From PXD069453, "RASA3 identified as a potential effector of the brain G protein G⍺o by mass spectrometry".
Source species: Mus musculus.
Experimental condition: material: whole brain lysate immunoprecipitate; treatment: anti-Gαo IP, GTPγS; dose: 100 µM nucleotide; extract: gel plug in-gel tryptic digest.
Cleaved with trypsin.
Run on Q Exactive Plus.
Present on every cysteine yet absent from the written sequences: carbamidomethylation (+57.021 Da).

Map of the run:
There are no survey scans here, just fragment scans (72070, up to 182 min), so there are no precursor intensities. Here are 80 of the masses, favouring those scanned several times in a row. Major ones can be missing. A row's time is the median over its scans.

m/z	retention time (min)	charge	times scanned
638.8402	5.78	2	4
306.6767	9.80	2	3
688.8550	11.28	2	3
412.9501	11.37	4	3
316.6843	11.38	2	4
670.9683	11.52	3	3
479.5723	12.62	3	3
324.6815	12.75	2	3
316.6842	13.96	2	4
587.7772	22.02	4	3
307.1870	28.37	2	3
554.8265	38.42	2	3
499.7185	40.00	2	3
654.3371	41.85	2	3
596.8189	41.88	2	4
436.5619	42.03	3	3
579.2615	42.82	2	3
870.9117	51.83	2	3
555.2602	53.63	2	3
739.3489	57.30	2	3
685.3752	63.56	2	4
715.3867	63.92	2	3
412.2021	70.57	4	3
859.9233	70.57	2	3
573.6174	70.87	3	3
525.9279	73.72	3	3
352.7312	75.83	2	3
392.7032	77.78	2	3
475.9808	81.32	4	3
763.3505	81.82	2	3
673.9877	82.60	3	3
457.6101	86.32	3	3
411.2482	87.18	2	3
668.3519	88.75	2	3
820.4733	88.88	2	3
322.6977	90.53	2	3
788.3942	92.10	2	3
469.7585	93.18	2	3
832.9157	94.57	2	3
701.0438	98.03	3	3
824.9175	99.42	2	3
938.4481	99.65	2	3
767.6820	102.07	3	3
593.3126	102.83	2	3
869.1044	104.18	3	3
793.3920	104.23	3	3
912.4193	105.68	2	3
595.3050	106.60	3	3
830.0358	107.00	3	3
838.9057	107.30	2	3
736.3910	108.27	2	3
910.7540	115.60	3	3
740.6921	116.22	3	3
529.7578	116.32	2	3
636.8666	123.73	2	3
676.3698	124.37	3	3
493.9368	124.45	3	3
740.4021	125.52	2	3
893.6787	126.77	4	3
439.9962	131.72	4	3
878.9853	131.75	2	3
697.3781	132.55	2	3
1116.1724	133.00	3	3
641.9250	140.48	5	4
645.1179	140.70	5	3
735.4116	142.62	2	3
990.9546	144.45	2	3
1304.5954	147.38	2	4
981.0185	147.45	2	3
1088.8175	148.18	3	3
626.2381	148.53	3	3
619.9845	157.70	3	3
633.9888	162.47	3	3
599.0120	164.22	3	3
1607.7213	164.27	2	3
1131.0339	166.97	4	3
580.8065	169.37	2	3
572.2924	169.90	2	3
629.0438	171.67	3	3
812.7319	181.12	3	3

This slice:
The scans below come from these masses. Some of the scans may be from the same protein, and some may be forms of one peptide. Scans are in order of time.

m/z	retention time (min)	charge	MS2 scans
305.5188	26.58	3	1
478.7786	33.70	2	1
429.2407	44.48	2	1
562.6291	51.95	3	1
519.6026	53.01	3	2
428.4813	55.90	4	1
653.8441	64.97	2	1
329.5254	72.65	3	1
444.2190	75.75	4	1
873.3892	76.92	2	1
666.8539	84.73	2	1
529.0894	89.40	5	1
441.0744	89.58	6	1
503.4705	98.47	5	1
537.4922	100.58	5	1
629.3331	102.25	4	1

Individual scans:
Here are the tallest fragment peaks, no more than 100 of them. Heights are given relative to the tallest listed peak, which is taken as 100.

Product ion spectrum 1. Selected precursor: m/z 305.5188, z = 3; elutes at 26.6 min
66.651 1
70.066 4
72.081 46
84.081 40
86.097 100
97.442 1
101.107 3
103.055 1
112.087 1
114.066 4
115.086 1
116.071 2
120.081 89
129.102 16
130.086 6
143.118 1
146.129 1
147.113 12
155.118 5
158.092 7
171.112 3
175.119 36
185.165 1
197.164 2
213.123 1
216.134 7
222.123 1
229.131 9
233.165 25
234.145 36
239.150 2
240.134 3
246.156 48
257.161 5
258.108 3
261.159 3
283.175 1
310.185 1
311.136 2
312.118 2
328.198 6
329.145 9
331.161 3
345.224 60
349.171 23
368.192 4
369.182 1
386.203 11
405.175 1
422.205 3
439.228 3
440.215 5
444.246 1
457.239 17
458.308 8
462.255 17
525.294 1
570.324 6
Best match: KQEALVAR, 0.99
Source protein: Spectrin alpha chain, non-erythrocytic 1 (Sptan1, P16546)
Peak identities: 175.119 (y1+), 246.156 (y2+), 345.224 (y3+), 458.308 (y4+), 257.161 (b2+), 386.203 (b3+), 457.239 (b4+), 570.324 (b5+), 158.092 (y1-NH3+), 229.131 (y2-NH3+), 328.198 (y3-NH3+), 239.150 (b2-H2O+), 240.134 (b2-NH3+), 120.081 (b2-H2O++), 368.192 (b3-H2O+), 439.228 (b4-H2O+), 440.215 (b4-NH3+), 101.107 (a1+), 143.118 (internal-VA-CO), 171.112 (internal-VA), 258.108 (internal-QE), 311.136 (internal-QEA-H2O), 329.145 (internal-QEA), 72.081 (Imm-V), 84.081 (Imm-K-NH3), 86.097 (Imm-L/I), 112.087 (Imm-R-NH3)

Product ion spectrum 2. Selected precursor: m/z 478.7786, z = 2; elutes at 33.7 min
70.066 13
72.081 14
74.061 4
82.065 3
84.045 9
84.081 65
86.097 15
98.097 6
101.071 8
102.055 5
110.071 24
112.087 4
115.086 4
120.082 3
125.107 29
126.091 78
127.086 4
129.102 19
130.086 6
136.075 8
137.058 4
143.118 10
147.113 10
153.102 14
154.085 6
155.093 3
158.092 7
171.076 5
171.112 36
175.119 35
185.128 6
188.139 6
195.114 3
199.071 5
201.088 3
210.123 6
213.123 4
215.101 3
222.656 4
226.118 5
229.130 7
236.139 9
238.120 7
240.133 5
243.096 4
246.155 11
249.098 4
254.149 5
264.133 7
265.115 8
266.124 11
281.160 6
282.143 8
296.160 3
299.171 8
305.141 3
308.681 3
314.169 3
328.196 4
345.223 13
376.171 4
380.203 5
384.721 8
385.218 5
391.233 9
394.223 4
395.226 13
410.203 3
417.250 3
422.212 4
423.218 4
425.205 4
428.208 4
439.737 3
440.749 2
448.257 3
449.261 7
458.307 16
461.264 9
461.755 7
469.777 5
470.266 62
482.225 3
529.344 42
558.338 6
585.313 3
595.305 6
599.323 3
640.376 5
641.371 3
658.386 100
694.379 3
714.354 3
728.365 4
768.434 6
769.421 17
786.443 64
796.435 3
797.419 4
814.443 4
Compared with scan 1, the neutral mass is about 42.01 Da heavier. Recurring here: scan 1's y1+, y2+, y3+ and y4+. Moved by the same mass: that scan's b2+ to 299.171, b3+ to 428.208.
Best match: [Acetyl]-KQEALVAR, 0.90
Source protein: Spectrin alpha chain, non-erythrocytic 1 (Sptan1, P16546)
Peak identities: 175.119 (y1+), 246.155 (y2+), 345.223 (y3+), 458.307 (y4+), 529.344 (y5+), 658.386 (y6+), 786.443 (y7+), 171.112 (b1+), 299.171 (b2+), 428.208 (b3+), 158.092 (y1-NH3+), 229.130 (y2-NH3+), 328.196 (y3-NH3+), 640.376 (y6-H2O+), 768.434 (y7-H2O+), 769.421 (y7-NH3+), 384.721 (y7-H2O++), 281.160 (b2-H2O+), 282.143 (b2-NH3+), 410.203 (b3-H2O+), 482.225 (b4-NH3+), 595.305 (b5-NH3+), 694.379 (b6-NH3+), 143.118 (a1+), 469.777 (prec-H2O++), 470.266 (prec-NH3++), 185.128 (internal-AL), 201.088 (internal-EA), 296.160 (internal-EAL-H2O), 314.169 (internal-EAL), 72.081 (Imm-V), 84.045 (Imm-E-H2O), 84.081 (Imm-K-NH3), 86.097 (Imm-L/I), 101.071 (Imm-Q), 102.055 (Imm-E), 112.087 (Imm-R-NH3)

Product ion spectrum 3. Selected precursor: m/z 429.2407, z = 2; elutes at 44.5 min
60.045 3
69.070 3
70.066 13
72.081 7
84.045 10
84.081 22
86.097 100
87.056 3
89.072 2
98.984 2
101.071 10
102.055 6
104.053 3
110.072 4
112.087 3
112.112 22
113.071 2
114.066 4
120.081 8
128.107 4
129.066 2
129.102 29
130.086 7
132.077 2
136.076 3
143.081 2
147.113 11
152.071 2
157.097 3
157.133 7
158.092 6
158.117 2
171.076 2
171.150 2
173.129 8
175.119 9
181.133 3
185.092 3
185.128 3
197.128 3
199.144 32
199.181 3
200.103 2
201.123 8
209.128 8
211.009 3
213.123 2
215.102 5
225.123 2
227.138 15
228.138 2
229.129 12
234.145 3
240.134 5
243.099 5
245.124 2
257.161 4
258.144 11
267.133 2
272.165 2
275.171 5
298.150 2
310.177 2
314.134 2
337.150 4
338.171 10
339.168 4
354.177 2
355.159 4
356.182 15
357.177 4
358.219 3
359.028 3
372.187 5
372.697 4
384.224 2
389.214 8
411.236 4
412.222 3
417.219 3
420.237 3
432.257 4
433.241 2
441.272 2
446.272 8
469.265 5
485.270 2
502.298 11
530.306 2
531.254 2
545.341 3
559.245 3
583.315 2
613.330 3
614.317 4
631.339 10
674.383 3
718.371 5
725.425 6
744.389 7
Best match: [Delta:H(2)C(2)]-LSELNQK, 0.85; or none of these, 0.15
Source protein: Spectrin alpha chain, non-erythrocytic 1 (Sptan1, P16546)
Peak identities: 147.113 (y1+), 275.171 (y2+), 389.214 (y3+), 502.298 (y4+), 631.339 (y5+), 718.371 (y6+), 227.138 (b2+), 356.182 (b3+), 469.265 (b4+), 129.102 (y1-H2O+), 130.086 (y1-NH3+), 257.161 (y2-H2O+), 258.144 (y2-NH3+), 372.187 (y3-NH3+), 485.270 (y4-NH3+), 613.330 (y5-H2O+), 614.317 (y5-NH3+), 209.128 (b2-H2O+), 338.171 (b3-H2O+), 112.112 (a1+), 199.144 (a2+), 441.272 (a4+), 420.237 (prec-H2O++), 339.168 (internal-ELN-H2O), 357.177 (internal-ELN), 60.045 (Imm-S), 84.045 (Imm-E-H2O), 84.081 (Imm-K-NH3), 86.097 (Imm-L/I), 87.056 (Imm-N), 101.071 (Imm-Q), 102.055 (Imm-E)

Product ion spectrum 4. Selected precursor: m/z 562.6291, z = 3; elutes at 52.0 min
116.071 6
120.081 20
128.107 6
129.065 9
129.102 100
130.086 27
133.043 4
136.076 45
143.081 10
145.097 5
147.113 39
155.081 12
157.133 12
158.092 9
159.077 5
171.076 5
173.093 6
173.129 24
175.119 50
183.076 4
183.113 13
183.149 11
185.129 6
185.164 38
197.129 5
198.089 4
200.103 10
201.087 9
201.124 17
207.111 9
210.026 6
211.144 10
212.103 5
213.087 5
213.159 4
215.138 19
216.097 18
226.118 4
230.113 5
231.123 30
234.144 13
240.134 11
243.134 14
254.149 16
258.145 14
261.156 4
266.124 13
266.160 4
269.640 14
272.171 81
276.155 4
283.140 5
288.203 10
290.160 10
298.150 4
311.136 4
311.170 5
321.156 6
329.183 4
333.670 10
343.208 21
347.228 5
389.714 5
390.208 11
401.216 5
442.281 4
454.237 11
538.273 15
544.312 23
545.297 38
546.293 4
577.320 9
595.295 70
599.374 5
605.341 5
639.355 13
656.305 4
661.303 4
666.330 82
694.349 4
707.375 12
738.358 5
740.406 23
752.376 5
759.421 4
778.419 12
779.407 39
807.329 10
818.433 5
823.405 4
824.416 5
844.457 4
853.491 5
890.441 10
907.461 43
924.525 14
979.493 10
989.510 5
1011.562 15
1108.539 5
Best match: KHQALQ[Deamidated]AEIAGHEPR, 0.75; or KHQ[Deamidated]ALQAEIAGHEPR, 0.25
The fragments leave the site open.
Source protein: Spectrin alpha chain, non-erythrocytic 1 (Sptan1, P16546)
Peak identities, taking the likeliest candidate: 175.119 (y1+), 272.171 (y2+), 401.216 (y3+), 538.273 (y4+), 269.640 (y4++), 595.295 (y5+), 298.150 (y5++), 666.330 (y6+), 333.670 (y6++), 779.407 (y7+), 390.208 (y7++), 979.493 (y9+), 1108.539 (y10+), 266.160 (b2+), 707.375 (b6+), 778.419 (b7+), 389.714 (b7++), 907.461 (b8+), 454.237 (b8++), 546.293 (b10++), 158.092 (y1-NH3+), 890.441 (b8-NH3+), 266.124 (internal-AGH)

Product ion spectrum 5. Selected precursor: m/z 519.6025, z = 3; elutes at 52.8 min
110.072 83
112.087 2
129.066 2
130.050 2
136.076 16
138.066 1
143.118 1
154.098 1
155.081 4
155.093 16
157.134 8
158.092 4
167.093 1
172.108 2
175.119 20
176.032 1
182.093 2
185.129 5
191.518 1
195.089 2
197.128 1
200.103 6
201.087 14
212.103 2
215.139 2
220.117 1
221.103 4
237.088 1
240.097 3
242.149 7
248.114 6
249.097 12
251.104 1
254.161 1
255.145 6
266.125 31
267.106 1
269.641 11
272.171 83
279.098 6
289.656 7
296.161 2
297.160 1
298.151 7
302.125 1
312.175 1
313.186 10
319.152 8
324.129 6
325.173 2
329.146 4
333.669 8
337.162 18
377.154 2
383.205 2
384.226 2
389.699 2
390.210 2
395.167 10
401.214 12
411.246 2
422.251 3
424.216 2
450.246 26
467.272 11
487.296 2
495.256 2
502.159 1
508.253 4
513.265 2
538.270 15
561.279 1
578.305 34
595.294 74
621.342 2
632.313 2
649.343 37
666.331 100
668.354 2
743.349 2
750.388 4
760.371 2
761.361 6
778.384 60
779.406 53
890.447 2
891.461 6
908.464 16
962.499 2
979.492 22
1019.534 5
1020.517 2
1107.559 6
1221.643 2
Best match: HQALQAEIAGHEPR, 0.99
Source protein: Spectrin alpha chain, non-erythrocytic 1 (Sptan1, P16546)
Peak identities: 175.119 (y1+), 272.171 (y2+), 401.214 (y3+), 538.270 (y4+), 269.641 (y4++), 595.294 (y5+), 298.151 (y5++), 666.331 (y6+), 333.669 (y6++), 390.210 (y7++), 908.464 (y8+), 979.492 (y9+), 1107.559 (y10+), 266.125 (b2+), 337.162 (b3+), 450.246 (b4+), 578.305 (b5+), 289.656 (b5++), 649.343 (b6+), 325.173 (b6++), 778.384 (b7+), 389.699 (b7++), 891.461 (b8+), 962.499 (b9+), 1019.534 (b10+), 158.092 (y1-NH3+), 254.161 (y2-H2O+), 255.145 (y2-NH3+), 383.205 (y3-H2O+), 890.447 (y8-H2O+), 248.114 (b2-H2O+), 249.097 (b2-NH3+), 319.152 (b3-H2O+), 561.279 (b5-NH3+), 632.313 (b6-NH3+), 760.371 (b7-H2O+), 761.361 (b7-NH3+), 422.251 (a4+), 621.342 (a6+), 750.388 (a7+), 129.066 (internal-AG), 157.134 (internal-AL-CO), 167.093 (internal-GH-CO), 172.108 (internal-QA-CO), 185.129 (internal-AL), 195.089 (internal-GH), 200.103 (internal-QA), 201.087 (internal-AE), 242.149 (internal-LQ), 267.106 (internal-HE), 313.186 (internal-QAL), 324.129 (internal-GHE), 329.146 (internal-QAE), 384.226 (internal-ALQA), 395.167 (internal-AGHE), 110.072 (Imm-H), 112.087 (Imm-R-NH3)

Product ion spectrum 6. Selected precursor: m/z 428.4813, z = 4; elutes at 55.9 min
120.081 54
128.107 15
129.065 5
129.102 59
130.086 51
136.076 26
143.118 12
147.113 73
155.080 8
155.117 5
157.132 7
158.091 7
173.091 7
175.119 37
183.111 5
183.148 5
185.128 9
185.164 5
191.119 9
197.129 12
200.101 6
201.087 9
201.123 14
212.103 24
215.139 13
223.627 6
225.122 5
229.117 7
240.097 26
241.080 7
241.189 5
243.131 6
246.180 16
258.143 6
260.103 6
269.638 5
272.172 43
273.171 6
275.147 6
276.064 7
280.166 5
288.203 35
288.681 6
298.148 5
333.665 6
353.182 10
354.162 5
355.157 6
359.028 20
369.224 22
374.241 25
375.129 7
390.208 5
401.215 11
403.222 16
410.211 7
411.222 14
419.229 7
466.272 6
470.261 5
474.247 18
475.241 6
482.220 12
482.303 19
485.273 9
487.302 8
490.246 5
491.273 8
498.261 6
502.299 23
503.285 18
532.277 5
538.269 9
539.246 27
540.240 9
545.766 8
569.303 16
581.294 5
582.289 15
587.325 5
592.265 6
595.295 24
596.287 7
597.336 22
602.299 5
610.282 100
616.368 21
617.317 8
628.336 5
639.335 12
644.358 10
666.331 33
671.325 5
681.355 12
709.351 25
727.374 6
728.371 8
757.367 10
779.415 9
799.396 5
Compared with scan 5, this peptide measures about 154.11 Da heavier. The peaks in common include scan 5's y3+, y4+, y4++, y5+, y5++, y6+, y6++ and y7++. Moved by the same mass: scan 5's b3+ to 491.273 (b4+ here).
Best match: [Delta:H(2)C(2)]-KHQALQAEIAGHEPR, 0.75; or none of these, 0.25
Source protein: Spectrin alpha chain, non-erythrocytic 1 (Sptan1, P16546), if the peptide is right
Peak identities: 175.119 (y1+), 272.172 (y2+), 401.215 (y3+), 538.269 (y4+), 269.638 (y4++), 595.295 (y5+), 298.148 (y5++), 666.331 (y6+), 333.665 (y6++), 779.415 (y7+), 390.208 (y7++), 490.246 (y9++), 155.117 (b1+), 491.273 (b4+), 587.325 (b11++), 158.091 (y1-NH3+), 545.766 (y10-NH3++), 602.299 (y11-NH3++), 275.147 (b2-NH3+), 474.247 (b4-NH3+)

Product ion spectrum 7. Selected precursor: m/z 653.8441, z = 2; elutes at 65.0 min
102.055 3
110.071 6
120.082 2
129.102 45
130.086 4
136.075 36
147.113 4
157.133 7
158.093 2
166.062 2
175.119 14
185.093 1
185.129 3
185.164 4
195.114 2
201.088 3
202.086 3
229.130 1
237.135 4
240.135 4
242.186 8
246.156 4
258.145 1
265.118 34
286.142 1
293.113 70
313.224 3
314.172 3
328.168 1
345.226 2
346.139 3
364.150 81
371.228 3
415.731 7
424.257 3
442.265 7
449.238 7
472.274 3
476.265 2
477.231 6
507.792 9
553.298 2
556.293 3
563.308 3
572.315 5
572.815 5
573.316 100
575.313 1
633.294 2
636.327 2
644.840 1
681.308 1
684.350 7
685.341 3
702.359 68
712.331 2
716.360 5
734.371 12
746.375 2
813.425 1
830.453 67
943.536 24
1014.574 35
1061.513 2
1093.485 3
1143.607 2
Best match: YEALKEPMVAR, 0.99
Source protein: Spectrin alpha chain, non-erythrocytic 1 (Sptan1, P16546)
Peak identities: 175.119 (y1+), 246.156 (y2+), 345.226 (y3+), 476.265 (y4+), 573.316 (y5+), 702.359 (y6+), 830.453 (y7+), 415.731 (y7++), 943.536 (y8+), 472.274 (y8++), 1014.574 (y9+), 507.792 (y9++), 1143.607 (y10+), 572.315 (y10++), 293.113 (b2+), 364.150 (b3+), 477.231 (b4+), 734.371 (b6+), 158.093 (y1-NH3+), 229.130 (y2-NH3+), 556.293 (y5-NH3+), 684.350 (y6-H2O+), 563.308 (y10-H2O++), 346.139 (b3-H2O+), 716.360 (b6-H2O+), 265.118 (a2+), 449.238 (a4+), 644.840 (prec-H2O++), 157.133 (internal-AL-CO), 185.129 (internal-AL), 201.088 (internal-EA), 240.135 (internal-KE-H2O), 242.186 (internal-LK), 258.145 (internal-KE), 313.224 (internal-ALK), 314.172 (internal-EAL), 328.168 (internal-PMV), 371.228 (internal-LKE), 442.265 (internal-EALK), 102.055 (Imm-E), 136.075 (Imm-Y), 572.815 (y10++ iso1)

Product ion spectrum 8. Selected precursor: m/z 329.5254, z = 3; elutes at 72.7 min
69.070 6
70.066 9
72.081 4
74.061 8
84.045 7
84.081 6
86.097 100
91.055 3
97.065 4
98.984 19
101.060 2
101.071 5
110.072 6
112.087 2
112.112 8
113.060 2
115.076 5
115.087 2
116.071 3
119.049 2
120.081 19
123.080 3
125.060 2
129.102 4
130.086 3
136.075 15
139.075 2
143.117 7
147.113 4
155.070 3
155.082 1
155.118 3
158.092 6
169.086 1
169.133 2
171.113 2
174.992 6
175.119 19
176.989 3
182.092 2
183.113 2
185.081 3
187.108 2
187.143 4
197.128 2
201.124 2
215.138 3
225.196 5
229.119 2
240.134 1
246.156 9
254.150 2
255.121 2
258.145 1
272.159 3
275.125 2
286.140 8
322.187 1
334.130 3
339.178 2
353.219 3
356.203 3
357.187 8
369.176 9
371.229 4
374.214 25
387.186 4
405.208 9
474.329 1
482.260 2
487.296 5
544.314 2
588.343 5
Best match: IDGITIQAR, 0.99
Source protein: Spectrin alpha chain, non-erythrocytic 1 (Sptan1, P16546)
Peak identities: 175.119 (y1+), 246.156 (y2+), 374.214 (y3+), 487.296 (y4+), 588.343 (y5+), 229.119 (b2+), 286.140 (b3+), 158.092 (y1-NH3+), 356.203 (y3-H2O+), 357.187 (y3-NH3+), 482.260 (b5-H2O+), 201.124 (a2+), 258.145 (a3+), 143.117 (internal-GI-CO), 171.113 (internal-GI), 187.143 (internal-IT-CO), 197.128 (internal-IT-H2O), 215.138 (internal-IT), 254.150 (internal-GIT-H2O), 272.159 (internal-GIT), 387.186 (internal-DGIT), 74.061 (Imm-T), 84.045 (Imm-Q-NH3), 86.097 (Imm-L/I), 101.071 (Imm-Q), 112.087 (Imm-R-NH3)

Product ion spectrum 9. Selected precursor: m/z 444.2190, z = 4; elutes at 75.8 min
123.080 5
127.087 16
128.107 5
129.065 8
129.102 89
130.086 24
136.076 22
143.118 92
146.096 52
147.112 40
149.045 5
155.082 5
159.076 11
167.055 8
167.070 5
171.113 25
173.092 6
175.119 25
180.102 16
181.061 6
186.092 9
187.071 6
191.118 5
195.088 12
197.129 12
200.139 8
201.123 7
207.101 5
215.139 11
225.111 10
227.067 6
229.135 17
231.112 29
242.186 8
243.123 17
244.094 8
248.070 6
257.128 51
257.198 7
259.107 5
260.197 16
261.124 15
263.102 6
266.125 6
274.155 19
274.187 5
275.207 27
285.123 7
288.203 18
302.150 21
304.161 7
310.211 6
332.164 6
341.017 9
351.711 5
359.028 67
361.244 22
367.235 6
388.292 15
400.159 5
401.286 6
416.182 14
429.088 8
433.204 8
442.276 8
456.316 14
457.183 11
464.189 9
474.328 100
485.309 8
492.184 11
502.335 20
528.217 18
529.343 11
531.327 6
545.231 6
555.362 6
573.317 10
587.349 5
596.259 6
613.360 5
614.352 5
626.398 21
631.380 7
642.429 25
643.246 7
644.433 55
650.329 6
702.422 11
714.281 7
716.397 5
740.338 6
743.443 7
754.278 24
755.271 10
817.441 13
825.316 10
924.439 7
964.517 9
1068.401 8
Best match: [Delta:H(2)C(2)]-QFQDAGHFDAENIKK, 0.90
Source protein: Spectrin alpha chain, non-erythrocytic 1 (Sptan1, P16546)
Peak identities: 147.112 (y1+), 275.207 (y2+), 388.292 (y3+), 502.335 (y4+), 631.380 (y5+), 702.422 (y6+), 351.711 (y6++), 817.441 (y7+), 964.517 (y8+), 155.082 (b1+), 302.150 (b2+), 545.231 (b4+), 129.102 (y1-H2O+), 130.086 (y1-NH3+), 257.198 (y2-H2O+), 485.309 (y4-NH3+), 613.360 (y5-H2O+), 614.352 (y5-NH3+), 285.123 (b2-NH3+), 127.087 (a1+), 274.155 (a2+)

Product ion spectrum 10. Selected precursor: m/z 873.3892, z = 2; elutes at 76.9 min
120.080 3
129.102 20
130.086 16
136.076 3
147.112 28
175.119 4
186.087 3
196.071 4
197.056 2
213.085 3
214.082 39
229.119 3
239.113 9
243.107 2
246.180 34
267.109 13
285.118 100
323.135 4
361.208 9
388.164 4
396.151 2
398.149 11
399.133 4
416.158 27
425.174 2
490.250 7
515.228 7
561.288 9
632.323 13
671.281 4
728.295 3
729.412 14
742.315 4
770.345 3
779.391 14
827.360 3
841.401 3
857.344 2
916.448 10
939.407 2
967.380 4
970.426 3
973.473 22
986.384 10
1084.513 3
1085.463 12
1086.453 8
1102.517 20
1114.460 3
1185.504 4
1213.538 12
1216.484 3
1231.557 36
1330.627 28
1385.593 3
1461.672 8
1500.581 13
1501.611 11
Best match: [Acetyl]-GNAMVEEGHFAAEDVK, 0.65; or none of these, 0.35
Source protein: Spectrin alpha chain, non-erythrocytic 1 (Sptan1, P16546), if the peptide is right
Peak identities: 147.112 (y1+), 246.180 (y2+), 361.208 (y3+), 490.250 (y4+), 561.288 (y5+), 632.323 (y6+), 779.391 (y7+), 916.448 (y8+), 973.473 (y9+), 1102.517 (y10+), 1231.557 (y11+), 1330.627 (y12+), 1461.672 (y13+), 214.082 (b2+), 285.118 (b3+), 416.158 (b4+), 515.228 (b5+), 1114.460 (b10+), 1185.504 (b11+), 129.102 (y1-H2O+), 130.086 (y1-NH3+), 1084.513 (y10-H2O+), 1213.538 (y11-H2O+), 196.071 (b2-H2O+), 197.056 (b2-NH3+), 267.109 (b3-H2O+), 398.149 (b4-H2O+), 399.133 (b4-NH3+), 186.087 (a2+), 388.164 (a4+), 229.119 (internal-VE), 120.080 (Imm-F)

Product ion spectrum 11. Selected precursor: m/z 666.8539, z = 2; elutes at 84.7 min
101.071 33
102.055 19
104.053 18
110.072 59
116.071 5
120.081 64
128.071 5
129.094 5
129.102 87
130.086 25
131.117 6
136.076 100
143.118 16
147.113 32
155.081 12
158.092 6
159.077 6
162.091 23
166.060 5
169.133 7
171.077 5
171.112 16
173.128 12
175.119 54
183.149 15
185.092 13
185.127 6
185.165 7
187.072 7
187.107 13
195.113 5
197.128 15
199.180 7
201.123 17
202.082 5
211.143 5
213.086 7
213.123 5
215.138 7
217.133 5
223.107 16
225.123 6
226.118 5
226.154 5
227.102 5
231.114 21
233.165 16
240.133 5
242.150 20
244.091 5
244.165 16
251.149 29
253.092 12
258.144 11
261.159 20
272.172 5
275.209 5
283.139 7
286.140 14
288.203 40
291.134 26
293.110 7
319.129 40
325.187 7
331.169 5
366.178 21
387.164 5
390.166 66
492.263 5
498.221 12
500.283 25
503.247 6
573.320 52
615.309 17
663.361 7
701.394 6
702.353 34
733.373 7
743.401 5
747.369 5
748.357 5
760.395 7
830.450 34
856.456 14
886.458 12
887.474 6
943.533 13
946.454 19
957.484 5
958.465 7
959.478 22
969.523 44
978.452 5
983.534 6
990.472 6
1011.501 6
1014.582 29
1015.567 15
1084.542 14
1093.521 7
Compared with scan 7, the neutral mass is about 26.02 Da heavier. Shared peaks include scan 7's y1+, y5+, y6+, y7+, y8+ and y9+. Moved by the same mass: scan 7's b2+ to 319.129, b3+ to 390.166, b4+ to 503.247, b6+ to 760.395.
Best match: [Delta:H(2)C(2)]-YEALKEPMVAR, 0.85; or none of these, 0.15
Source protein: Spectrin alpha chain, non-erythrocytic 1 (Sptan1, P16546)
Peak identities: 175.119 (y1+), 573.320 (y5+), 702.353 (y6+), 830.450 (y7+), 943.533 (y8+), 1014.582 (y9+), 319.129 (b2+), 390.166 (b3+), 503.247 (b4+), 760.395 (b6+), 158.092 (y1-NH3+), 162.091 (a1+), 291.134 (a2+), 102.055 (Imm-E), 104.053 (Imm-M), 136.076 (Imm-Y)

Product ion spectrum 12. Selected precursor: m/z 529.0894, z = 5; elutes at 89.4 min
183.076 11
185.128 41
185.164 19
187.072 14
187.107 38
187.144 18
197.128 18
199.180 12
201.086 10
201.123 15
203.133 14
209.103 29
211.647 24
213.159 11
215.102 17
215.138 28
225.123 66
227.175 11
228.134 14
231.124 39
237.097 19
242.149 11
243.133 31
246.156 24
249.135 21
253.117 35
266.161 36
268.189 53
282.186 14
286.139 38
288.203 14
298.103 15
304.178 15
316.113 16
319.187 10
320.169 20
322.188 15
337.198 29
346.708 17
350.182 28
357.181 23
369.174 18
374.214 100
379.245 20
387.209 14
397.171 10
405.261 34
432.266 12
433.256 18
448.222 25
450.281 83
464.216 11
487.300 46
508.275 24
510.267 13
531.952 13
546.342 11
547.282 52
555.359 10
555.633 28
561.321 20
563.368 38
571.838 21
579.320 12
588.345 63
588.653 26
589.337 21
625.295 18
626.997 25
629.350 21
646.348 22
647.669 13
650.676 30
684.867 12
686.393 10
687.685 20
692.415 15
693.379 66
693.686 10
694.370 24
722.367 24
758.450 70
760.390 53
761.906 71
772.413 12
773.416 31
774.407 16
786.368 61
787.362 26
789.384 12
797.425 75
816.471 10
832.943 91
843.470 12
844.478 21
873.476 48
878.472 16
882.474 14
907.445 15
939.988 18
Relative to scan 8, the neutral mass is about 1654.86 Da heavier. The peaks in common include scan 8's y2+, y3+, y4+ and y5+.
Best match: KHALLEADVAAHQDRIDGITIQAR, 0.99
Source protein: Spectrin alpha chain, non-erythrocytic 1 (Sptan1, P16546)
Peak identities: 246.156 (y2+), 374.214 (y3+), 487.300 (y4+), 588.345 (y5+), 758.450 (y7+), 873.476 (y8+), 571.838 (y10++), 629.350 (y11++), 693.379 (y12++), 761.906 (y13++), 508.275 (y13+++), 797.425 (y14++), 531.952 (y14+++), 832.943 (y15++), 555.633 (y15+++), 882.474 (y16++), 588.653 (y16+++), 939.988 (y17++), 626.997 (y17+++), 650.676 (y18+++), 693.686 (y19+++), 266.161 (b2+), 337.198 (b3+), 450.281 (b4+), 563.368 (b5+), 282.186 (b5++), 692.415 (b6+), 346.708 (b6++), 878.472 (b8+), 647.669 (b18+++), 684.867 (y12-NH3++), 249.135 (b2-NH3+), 319.187 (b3-H2O+), 320.169 (b3-NH3+), 432.266 (b4-H2O+), 433.256 (b4-NH3+), 546.342 (b5-NH3+), 183.076 (internal-EA-H2O), 185.128 (internal-AL), 187.072 (internal-AD), 187.107 (internal-DV-CO), 187.144 (internal-IT-CO), 197.128 (internal-IT-H2O), 199.180 (internal-LL-CO), 201.086 (internal-EA), 209.103 (internal-HA), 215.102 (internal-DV), 215.138 (internal-IT), 225.123 (internal-LE-H2O), 227.175 (internal-LL), 242.149 (internal-IQ), 243.133 (internal-LE), 286.139 (internal-ADV), 298.103 (internal-EAD-H2O), 316.113 (internal-EAD), 322.188 (internal-HAL)

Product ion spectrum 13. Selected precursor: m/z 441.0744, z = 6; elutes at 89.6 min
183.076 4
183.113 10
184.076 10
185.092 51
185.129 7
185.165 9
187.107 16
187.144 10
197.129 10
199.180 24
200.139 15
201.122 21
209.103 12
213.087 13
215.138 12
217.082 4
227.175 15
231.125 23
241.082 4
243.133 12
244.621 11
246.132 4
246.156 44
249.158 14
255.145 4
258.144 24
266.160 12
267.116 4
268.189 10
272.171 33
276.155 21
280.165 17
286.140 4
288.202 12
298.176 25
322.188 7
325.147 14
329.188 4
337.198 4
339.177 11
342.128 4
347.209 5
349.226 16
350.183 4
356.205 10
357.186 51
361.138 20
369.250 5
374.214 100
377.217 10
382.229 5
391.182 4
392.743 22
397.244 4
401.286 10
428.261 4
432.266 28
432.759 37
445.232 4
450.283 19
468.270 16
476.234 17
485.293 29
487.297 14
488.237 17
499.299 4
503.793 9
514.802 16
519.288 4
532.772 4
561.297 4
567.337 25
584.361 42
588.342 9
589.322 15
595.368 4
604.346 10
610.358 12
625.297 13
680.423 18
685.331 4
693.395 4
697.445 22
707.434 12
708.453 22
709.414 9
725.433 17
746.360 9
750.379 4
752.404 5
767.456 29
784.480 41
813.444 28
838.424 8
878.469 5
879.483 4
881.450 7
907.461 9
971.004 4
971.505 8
The same neutral mass as scan 12, in a different charge state and at about the same time. Shared peaks include that scan's b2+, b3+, b4+, b8+, y2+, y3+, y4+ and y5+.
Best match: KHALLEADVAAHQDRIDGITIQAR, 0.90
Source protein: Spectrin alpha chain, non-erythrocytic 1 (Sptan1, P16546)
Peak identities: 246.156 (y2+), 374.214 (y3+), 487.297 (y4+), 588.342 (y5+), 266.160 (b2+), 337.198 (b3+), 450.283 (b4+), 382.229 (b7++), 878.469 (b8+), 750.379 (b14++), 971.004 (b18++), 356.205 (y3-H2O+), 357.186 (y3-NH3+), 432.266 (b4-H2O+), 286.140 (internal-ADV), 322.188 (internal-HAL), 971.505 (b18++ iso1)

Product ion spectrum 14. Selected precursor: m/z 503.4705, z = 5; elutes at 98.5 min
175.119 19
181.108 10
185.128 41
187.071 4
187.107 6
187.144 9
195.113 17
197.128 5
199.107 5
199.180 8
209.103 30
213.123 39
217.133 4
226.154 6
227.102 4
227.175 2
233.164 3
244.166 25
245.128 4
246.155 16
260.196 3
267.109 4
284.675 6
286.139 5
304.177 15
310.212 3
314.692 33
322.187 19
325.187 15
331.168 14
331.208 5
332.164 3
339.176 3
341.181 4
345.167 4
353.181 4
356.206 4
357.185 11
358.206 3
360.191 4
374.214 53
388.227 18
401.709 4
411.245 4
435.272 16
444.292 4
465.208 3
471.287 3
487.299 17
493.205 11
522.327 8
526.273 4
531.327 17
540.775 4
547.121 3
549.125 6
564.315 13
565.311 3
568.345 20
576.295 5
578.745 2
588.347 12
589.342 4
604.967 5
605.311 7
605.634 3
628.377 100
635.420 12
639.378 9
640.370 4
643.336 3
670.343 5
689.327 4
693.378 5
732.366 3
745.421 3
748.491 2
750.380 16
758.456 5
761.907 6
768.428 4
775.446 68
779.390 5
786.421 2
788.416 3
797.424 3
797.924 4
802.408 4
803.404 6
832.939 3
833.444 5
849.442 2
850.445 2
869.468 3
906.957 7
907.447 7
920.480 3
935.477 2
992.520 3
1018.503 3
Relative to scan 13, the neutral mass is about 128.09 Da lighter. Recurring here: that scan's y2+, y3+, y4+ and y5+. Shifted by that mass, divided by the ion's charge: that scan's b4+ to 322.187 (b3+ here), b8+ to 750.380 (b7+ here), b18++ to 906.957 (b17++ here).
Best match: HALLEADVAAHQDRIDGITIQAR, 0.99
Source protein: Spectrin alpha chain, non-erythrocytic 1 (Sptan1, P16546)
Peak identities: 175.119 (y1+), 246.155 (y2+), 374.214 (y3+), 487.299 (y4+), 588.347 (y5+), 758.456 (y7+), 693.378 (y12++), 761.907 (y13++), 797.424 (y14++), 832.939 (y15++), 209.103 (b2+), 322.187 (b3+), 435.272 (b4+), 564.315 (b5+), 750.380 (b7+), 849.442 (b8+), 920.480 (b9+), 906.957 (b17++), 604.967 (b17+++), 356.206 (y3-H2O+), 357.185 (y3-NH3+), 788.416 (y14-H2O++), 304.177 (b3-H2O+), 732.366 (b7-H2O+), 181.108 (a2+), 286.139 (internal-ADV), 797.924 (y14++ iso1), 833.444 (y15++ iso1), 850.445 (b8+ iso1)

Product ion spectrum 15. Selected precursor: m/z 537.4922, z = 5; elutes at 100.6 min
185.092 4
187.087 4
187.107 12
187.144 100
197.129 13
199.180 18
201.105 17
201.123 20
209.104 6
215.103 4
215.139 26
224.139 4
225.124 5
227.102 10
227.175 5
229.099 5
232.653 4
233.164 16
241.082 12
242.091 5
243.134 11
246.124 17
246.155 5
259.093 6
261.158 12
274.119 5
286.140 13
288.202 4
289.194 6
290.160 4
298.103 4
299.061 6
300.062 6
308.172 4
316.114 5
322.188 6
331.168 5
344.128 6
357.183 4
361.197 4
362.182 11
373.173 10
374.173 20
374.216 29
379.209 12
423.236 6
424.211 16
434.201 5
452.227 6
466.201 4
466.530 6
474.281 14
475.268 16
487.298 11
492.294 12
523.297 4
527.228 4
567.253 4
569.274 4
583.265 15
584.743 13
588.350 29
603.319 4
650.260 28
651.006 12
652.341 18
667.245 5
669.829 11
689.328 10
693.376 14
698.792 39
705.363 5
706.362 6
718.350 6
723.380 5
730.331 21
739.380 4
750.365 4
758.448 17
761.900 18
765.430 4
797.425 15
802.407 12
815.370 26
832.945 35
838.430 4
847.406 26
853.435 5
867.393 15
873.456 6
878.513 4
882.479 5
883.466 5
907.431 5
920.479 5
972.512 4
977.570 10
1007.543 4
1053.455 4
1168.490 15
Relative to scan 12, this peptide measures about 42.01 Da heavier. Recurring here: that scan's y4+, y5+, y7+, y12++, y13++, y14++, y15++ and y16++. Shifted by that mass: scan 12's b2+ to 308.172, b3+ to 379.209, b4+ to 492.294, b8+ to 920.479.
Best match: [Acetyl]-KHALLEADVAAHQDRIDGITIQAR, 0.70; or none of these, 0.30
Source protein: Spectrin alpha chain, non-erythrocytic 1 (Sptan1, P16546), if the peptide is right
Peak identities: 246.155 (y2+), 374.216 (y3+), 487.298 (y4+), 588.350 (y5+), 758.448 (y7+), 693.376 (y12++), 761.900 (y13++), 797.425 (y14++), 832.945 (y15++), 882.479 (y16++), 308.172 (b2+), 379.209 (b3+), 492.294 (b4+), 920.479 (b8+), 357.183 (y3-NH3+), 290.160 (b2-H2O+), 361.197 (b3-H2O+), 362.182 (b3-NH3+), 474.281 (b4-H2O+), 475.268 (b4-NH3+), 452.227 (b8-NH3++), 705.363 (b13-NH3++), 286.140 (internal-ADV), 298.103 (internal-EAD-H2O), 316.114 (internal-EAD), 322.188 (internal-HAL)

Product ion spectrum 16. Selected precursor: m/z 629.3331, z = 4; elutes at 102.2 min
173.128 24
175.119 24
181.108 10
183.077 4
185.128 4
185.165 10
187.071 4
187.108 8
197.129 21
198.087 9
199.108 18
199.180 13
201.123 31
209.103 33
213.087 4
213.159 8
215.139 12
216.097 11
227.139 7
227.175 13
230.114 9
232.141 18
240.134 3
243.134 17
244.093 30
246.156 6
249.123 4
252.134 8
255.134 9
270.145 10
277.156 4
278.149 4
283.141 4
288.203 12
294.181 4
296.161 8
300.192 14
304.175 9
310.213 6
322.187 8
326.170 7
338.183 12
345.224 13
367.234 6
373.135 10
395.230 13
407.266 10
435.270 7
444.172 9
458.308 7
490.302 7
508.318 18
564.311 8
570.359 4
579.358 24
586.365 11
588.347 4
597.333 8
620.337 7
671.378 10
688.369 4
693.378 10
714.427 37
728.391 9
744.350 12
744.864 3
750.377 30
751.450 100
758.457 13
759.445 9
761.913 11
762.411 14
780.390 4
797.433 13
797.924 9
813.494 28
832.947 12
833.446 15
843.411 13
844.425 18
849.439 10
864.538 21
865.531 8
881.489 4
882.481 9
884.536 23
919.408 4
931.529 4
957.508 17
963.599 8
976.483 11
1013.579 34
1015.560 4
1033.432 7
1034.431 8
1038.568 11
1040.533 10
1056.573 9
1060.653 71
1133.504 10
Best match: HALLEADVAAHQDRIDGITIQAR at M+1, 0.85; or none of these, 0.15
Source protein: Spectrin alpha chain, non-erythrocytic 1 (Sptan1, P16546)
Peak identities: 175.119 (y1+), 246.156 (y2+), 588.347 (y5+), 758.457 (y7+), 693.378 (y12++), 761.913 (y13++), 797.433 (y14++), 832.947 (y15++), 882.481 (y16++), 209.103 (b2+), 322.187 (b3+), 435.270 (b4+), 564.311 (b5+), 750.377 (b7+), 849.439 (b8+), 620.337 (y11-H2O++), 304.175 (b3-H2O+), 181.108 (a2+), 762.411 (y13++ iso1), 833.446 (y15++ iso1)

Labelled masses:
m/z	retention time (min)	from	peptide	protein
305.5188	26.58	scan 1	KQEALVAR	Sptan1
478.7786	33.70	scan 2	[Acetyl]-KQEALVAR	Sptan1
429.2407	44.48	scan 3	[Delta:H(2)C(2)]-LSELNQK	Sptan1
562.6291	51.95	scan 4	KHQALQ[Deamidated]AEIAGHEPR (site uncertain)	Sptan1
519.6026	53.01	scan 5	HQALQAEIAGHEPR	Sptan1
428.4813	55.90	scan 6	[Delta:H(2)C(2)]-KHQALQAEIAGHEPR (uncertain)	Sptan1, if the peptide is right
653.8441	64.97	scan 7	YEALKEPMVAR	Sptan1
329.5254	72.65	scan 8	IDGITIQAR	Sptan1
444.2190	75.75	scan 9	[Delta:H(2)C(2)]-QFQDAGHFDAENIKK	Sptan1
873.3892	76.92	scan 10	[Acetyl]-GNAMVEEGHFAAEDVK (uncertain)	Sptan1, if the peptide is right
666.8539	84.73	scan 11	[Delta:H(2)C(2)]-YEALKEPMVAR	Sptan1
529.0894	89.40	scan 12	KHALLEADVAAHQDRIDGITIQAR	Sptan1
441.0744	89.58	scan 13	KHALLEADVAAHQDRIDGITIQAR	Sptan1
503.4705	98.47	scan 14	HALLEADVAAHQDRIDGITIQAR	Sptan1
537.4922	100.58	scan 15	[Acetyl]-KHALLEADVAAHQDRIDGITIQAR (uncertain)	Sptan1, if the peptide is right
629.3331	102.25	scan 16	HALLEADVAAHQDRIDGITIQAR at M+1	Sptan1

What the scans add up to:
- Scans 1, 2, 3, 4, 5, 7, 8, 9, 11, 12, 13, 14 and 16: 9 peptides of Spectrin alpha chain, non-erythrocytic 1 (Sptan1, P16546). These scans cover residues 719-776, 825-839 and 865-871 of its 2472 residues. Scans 6, 10 and 15 may belong here too.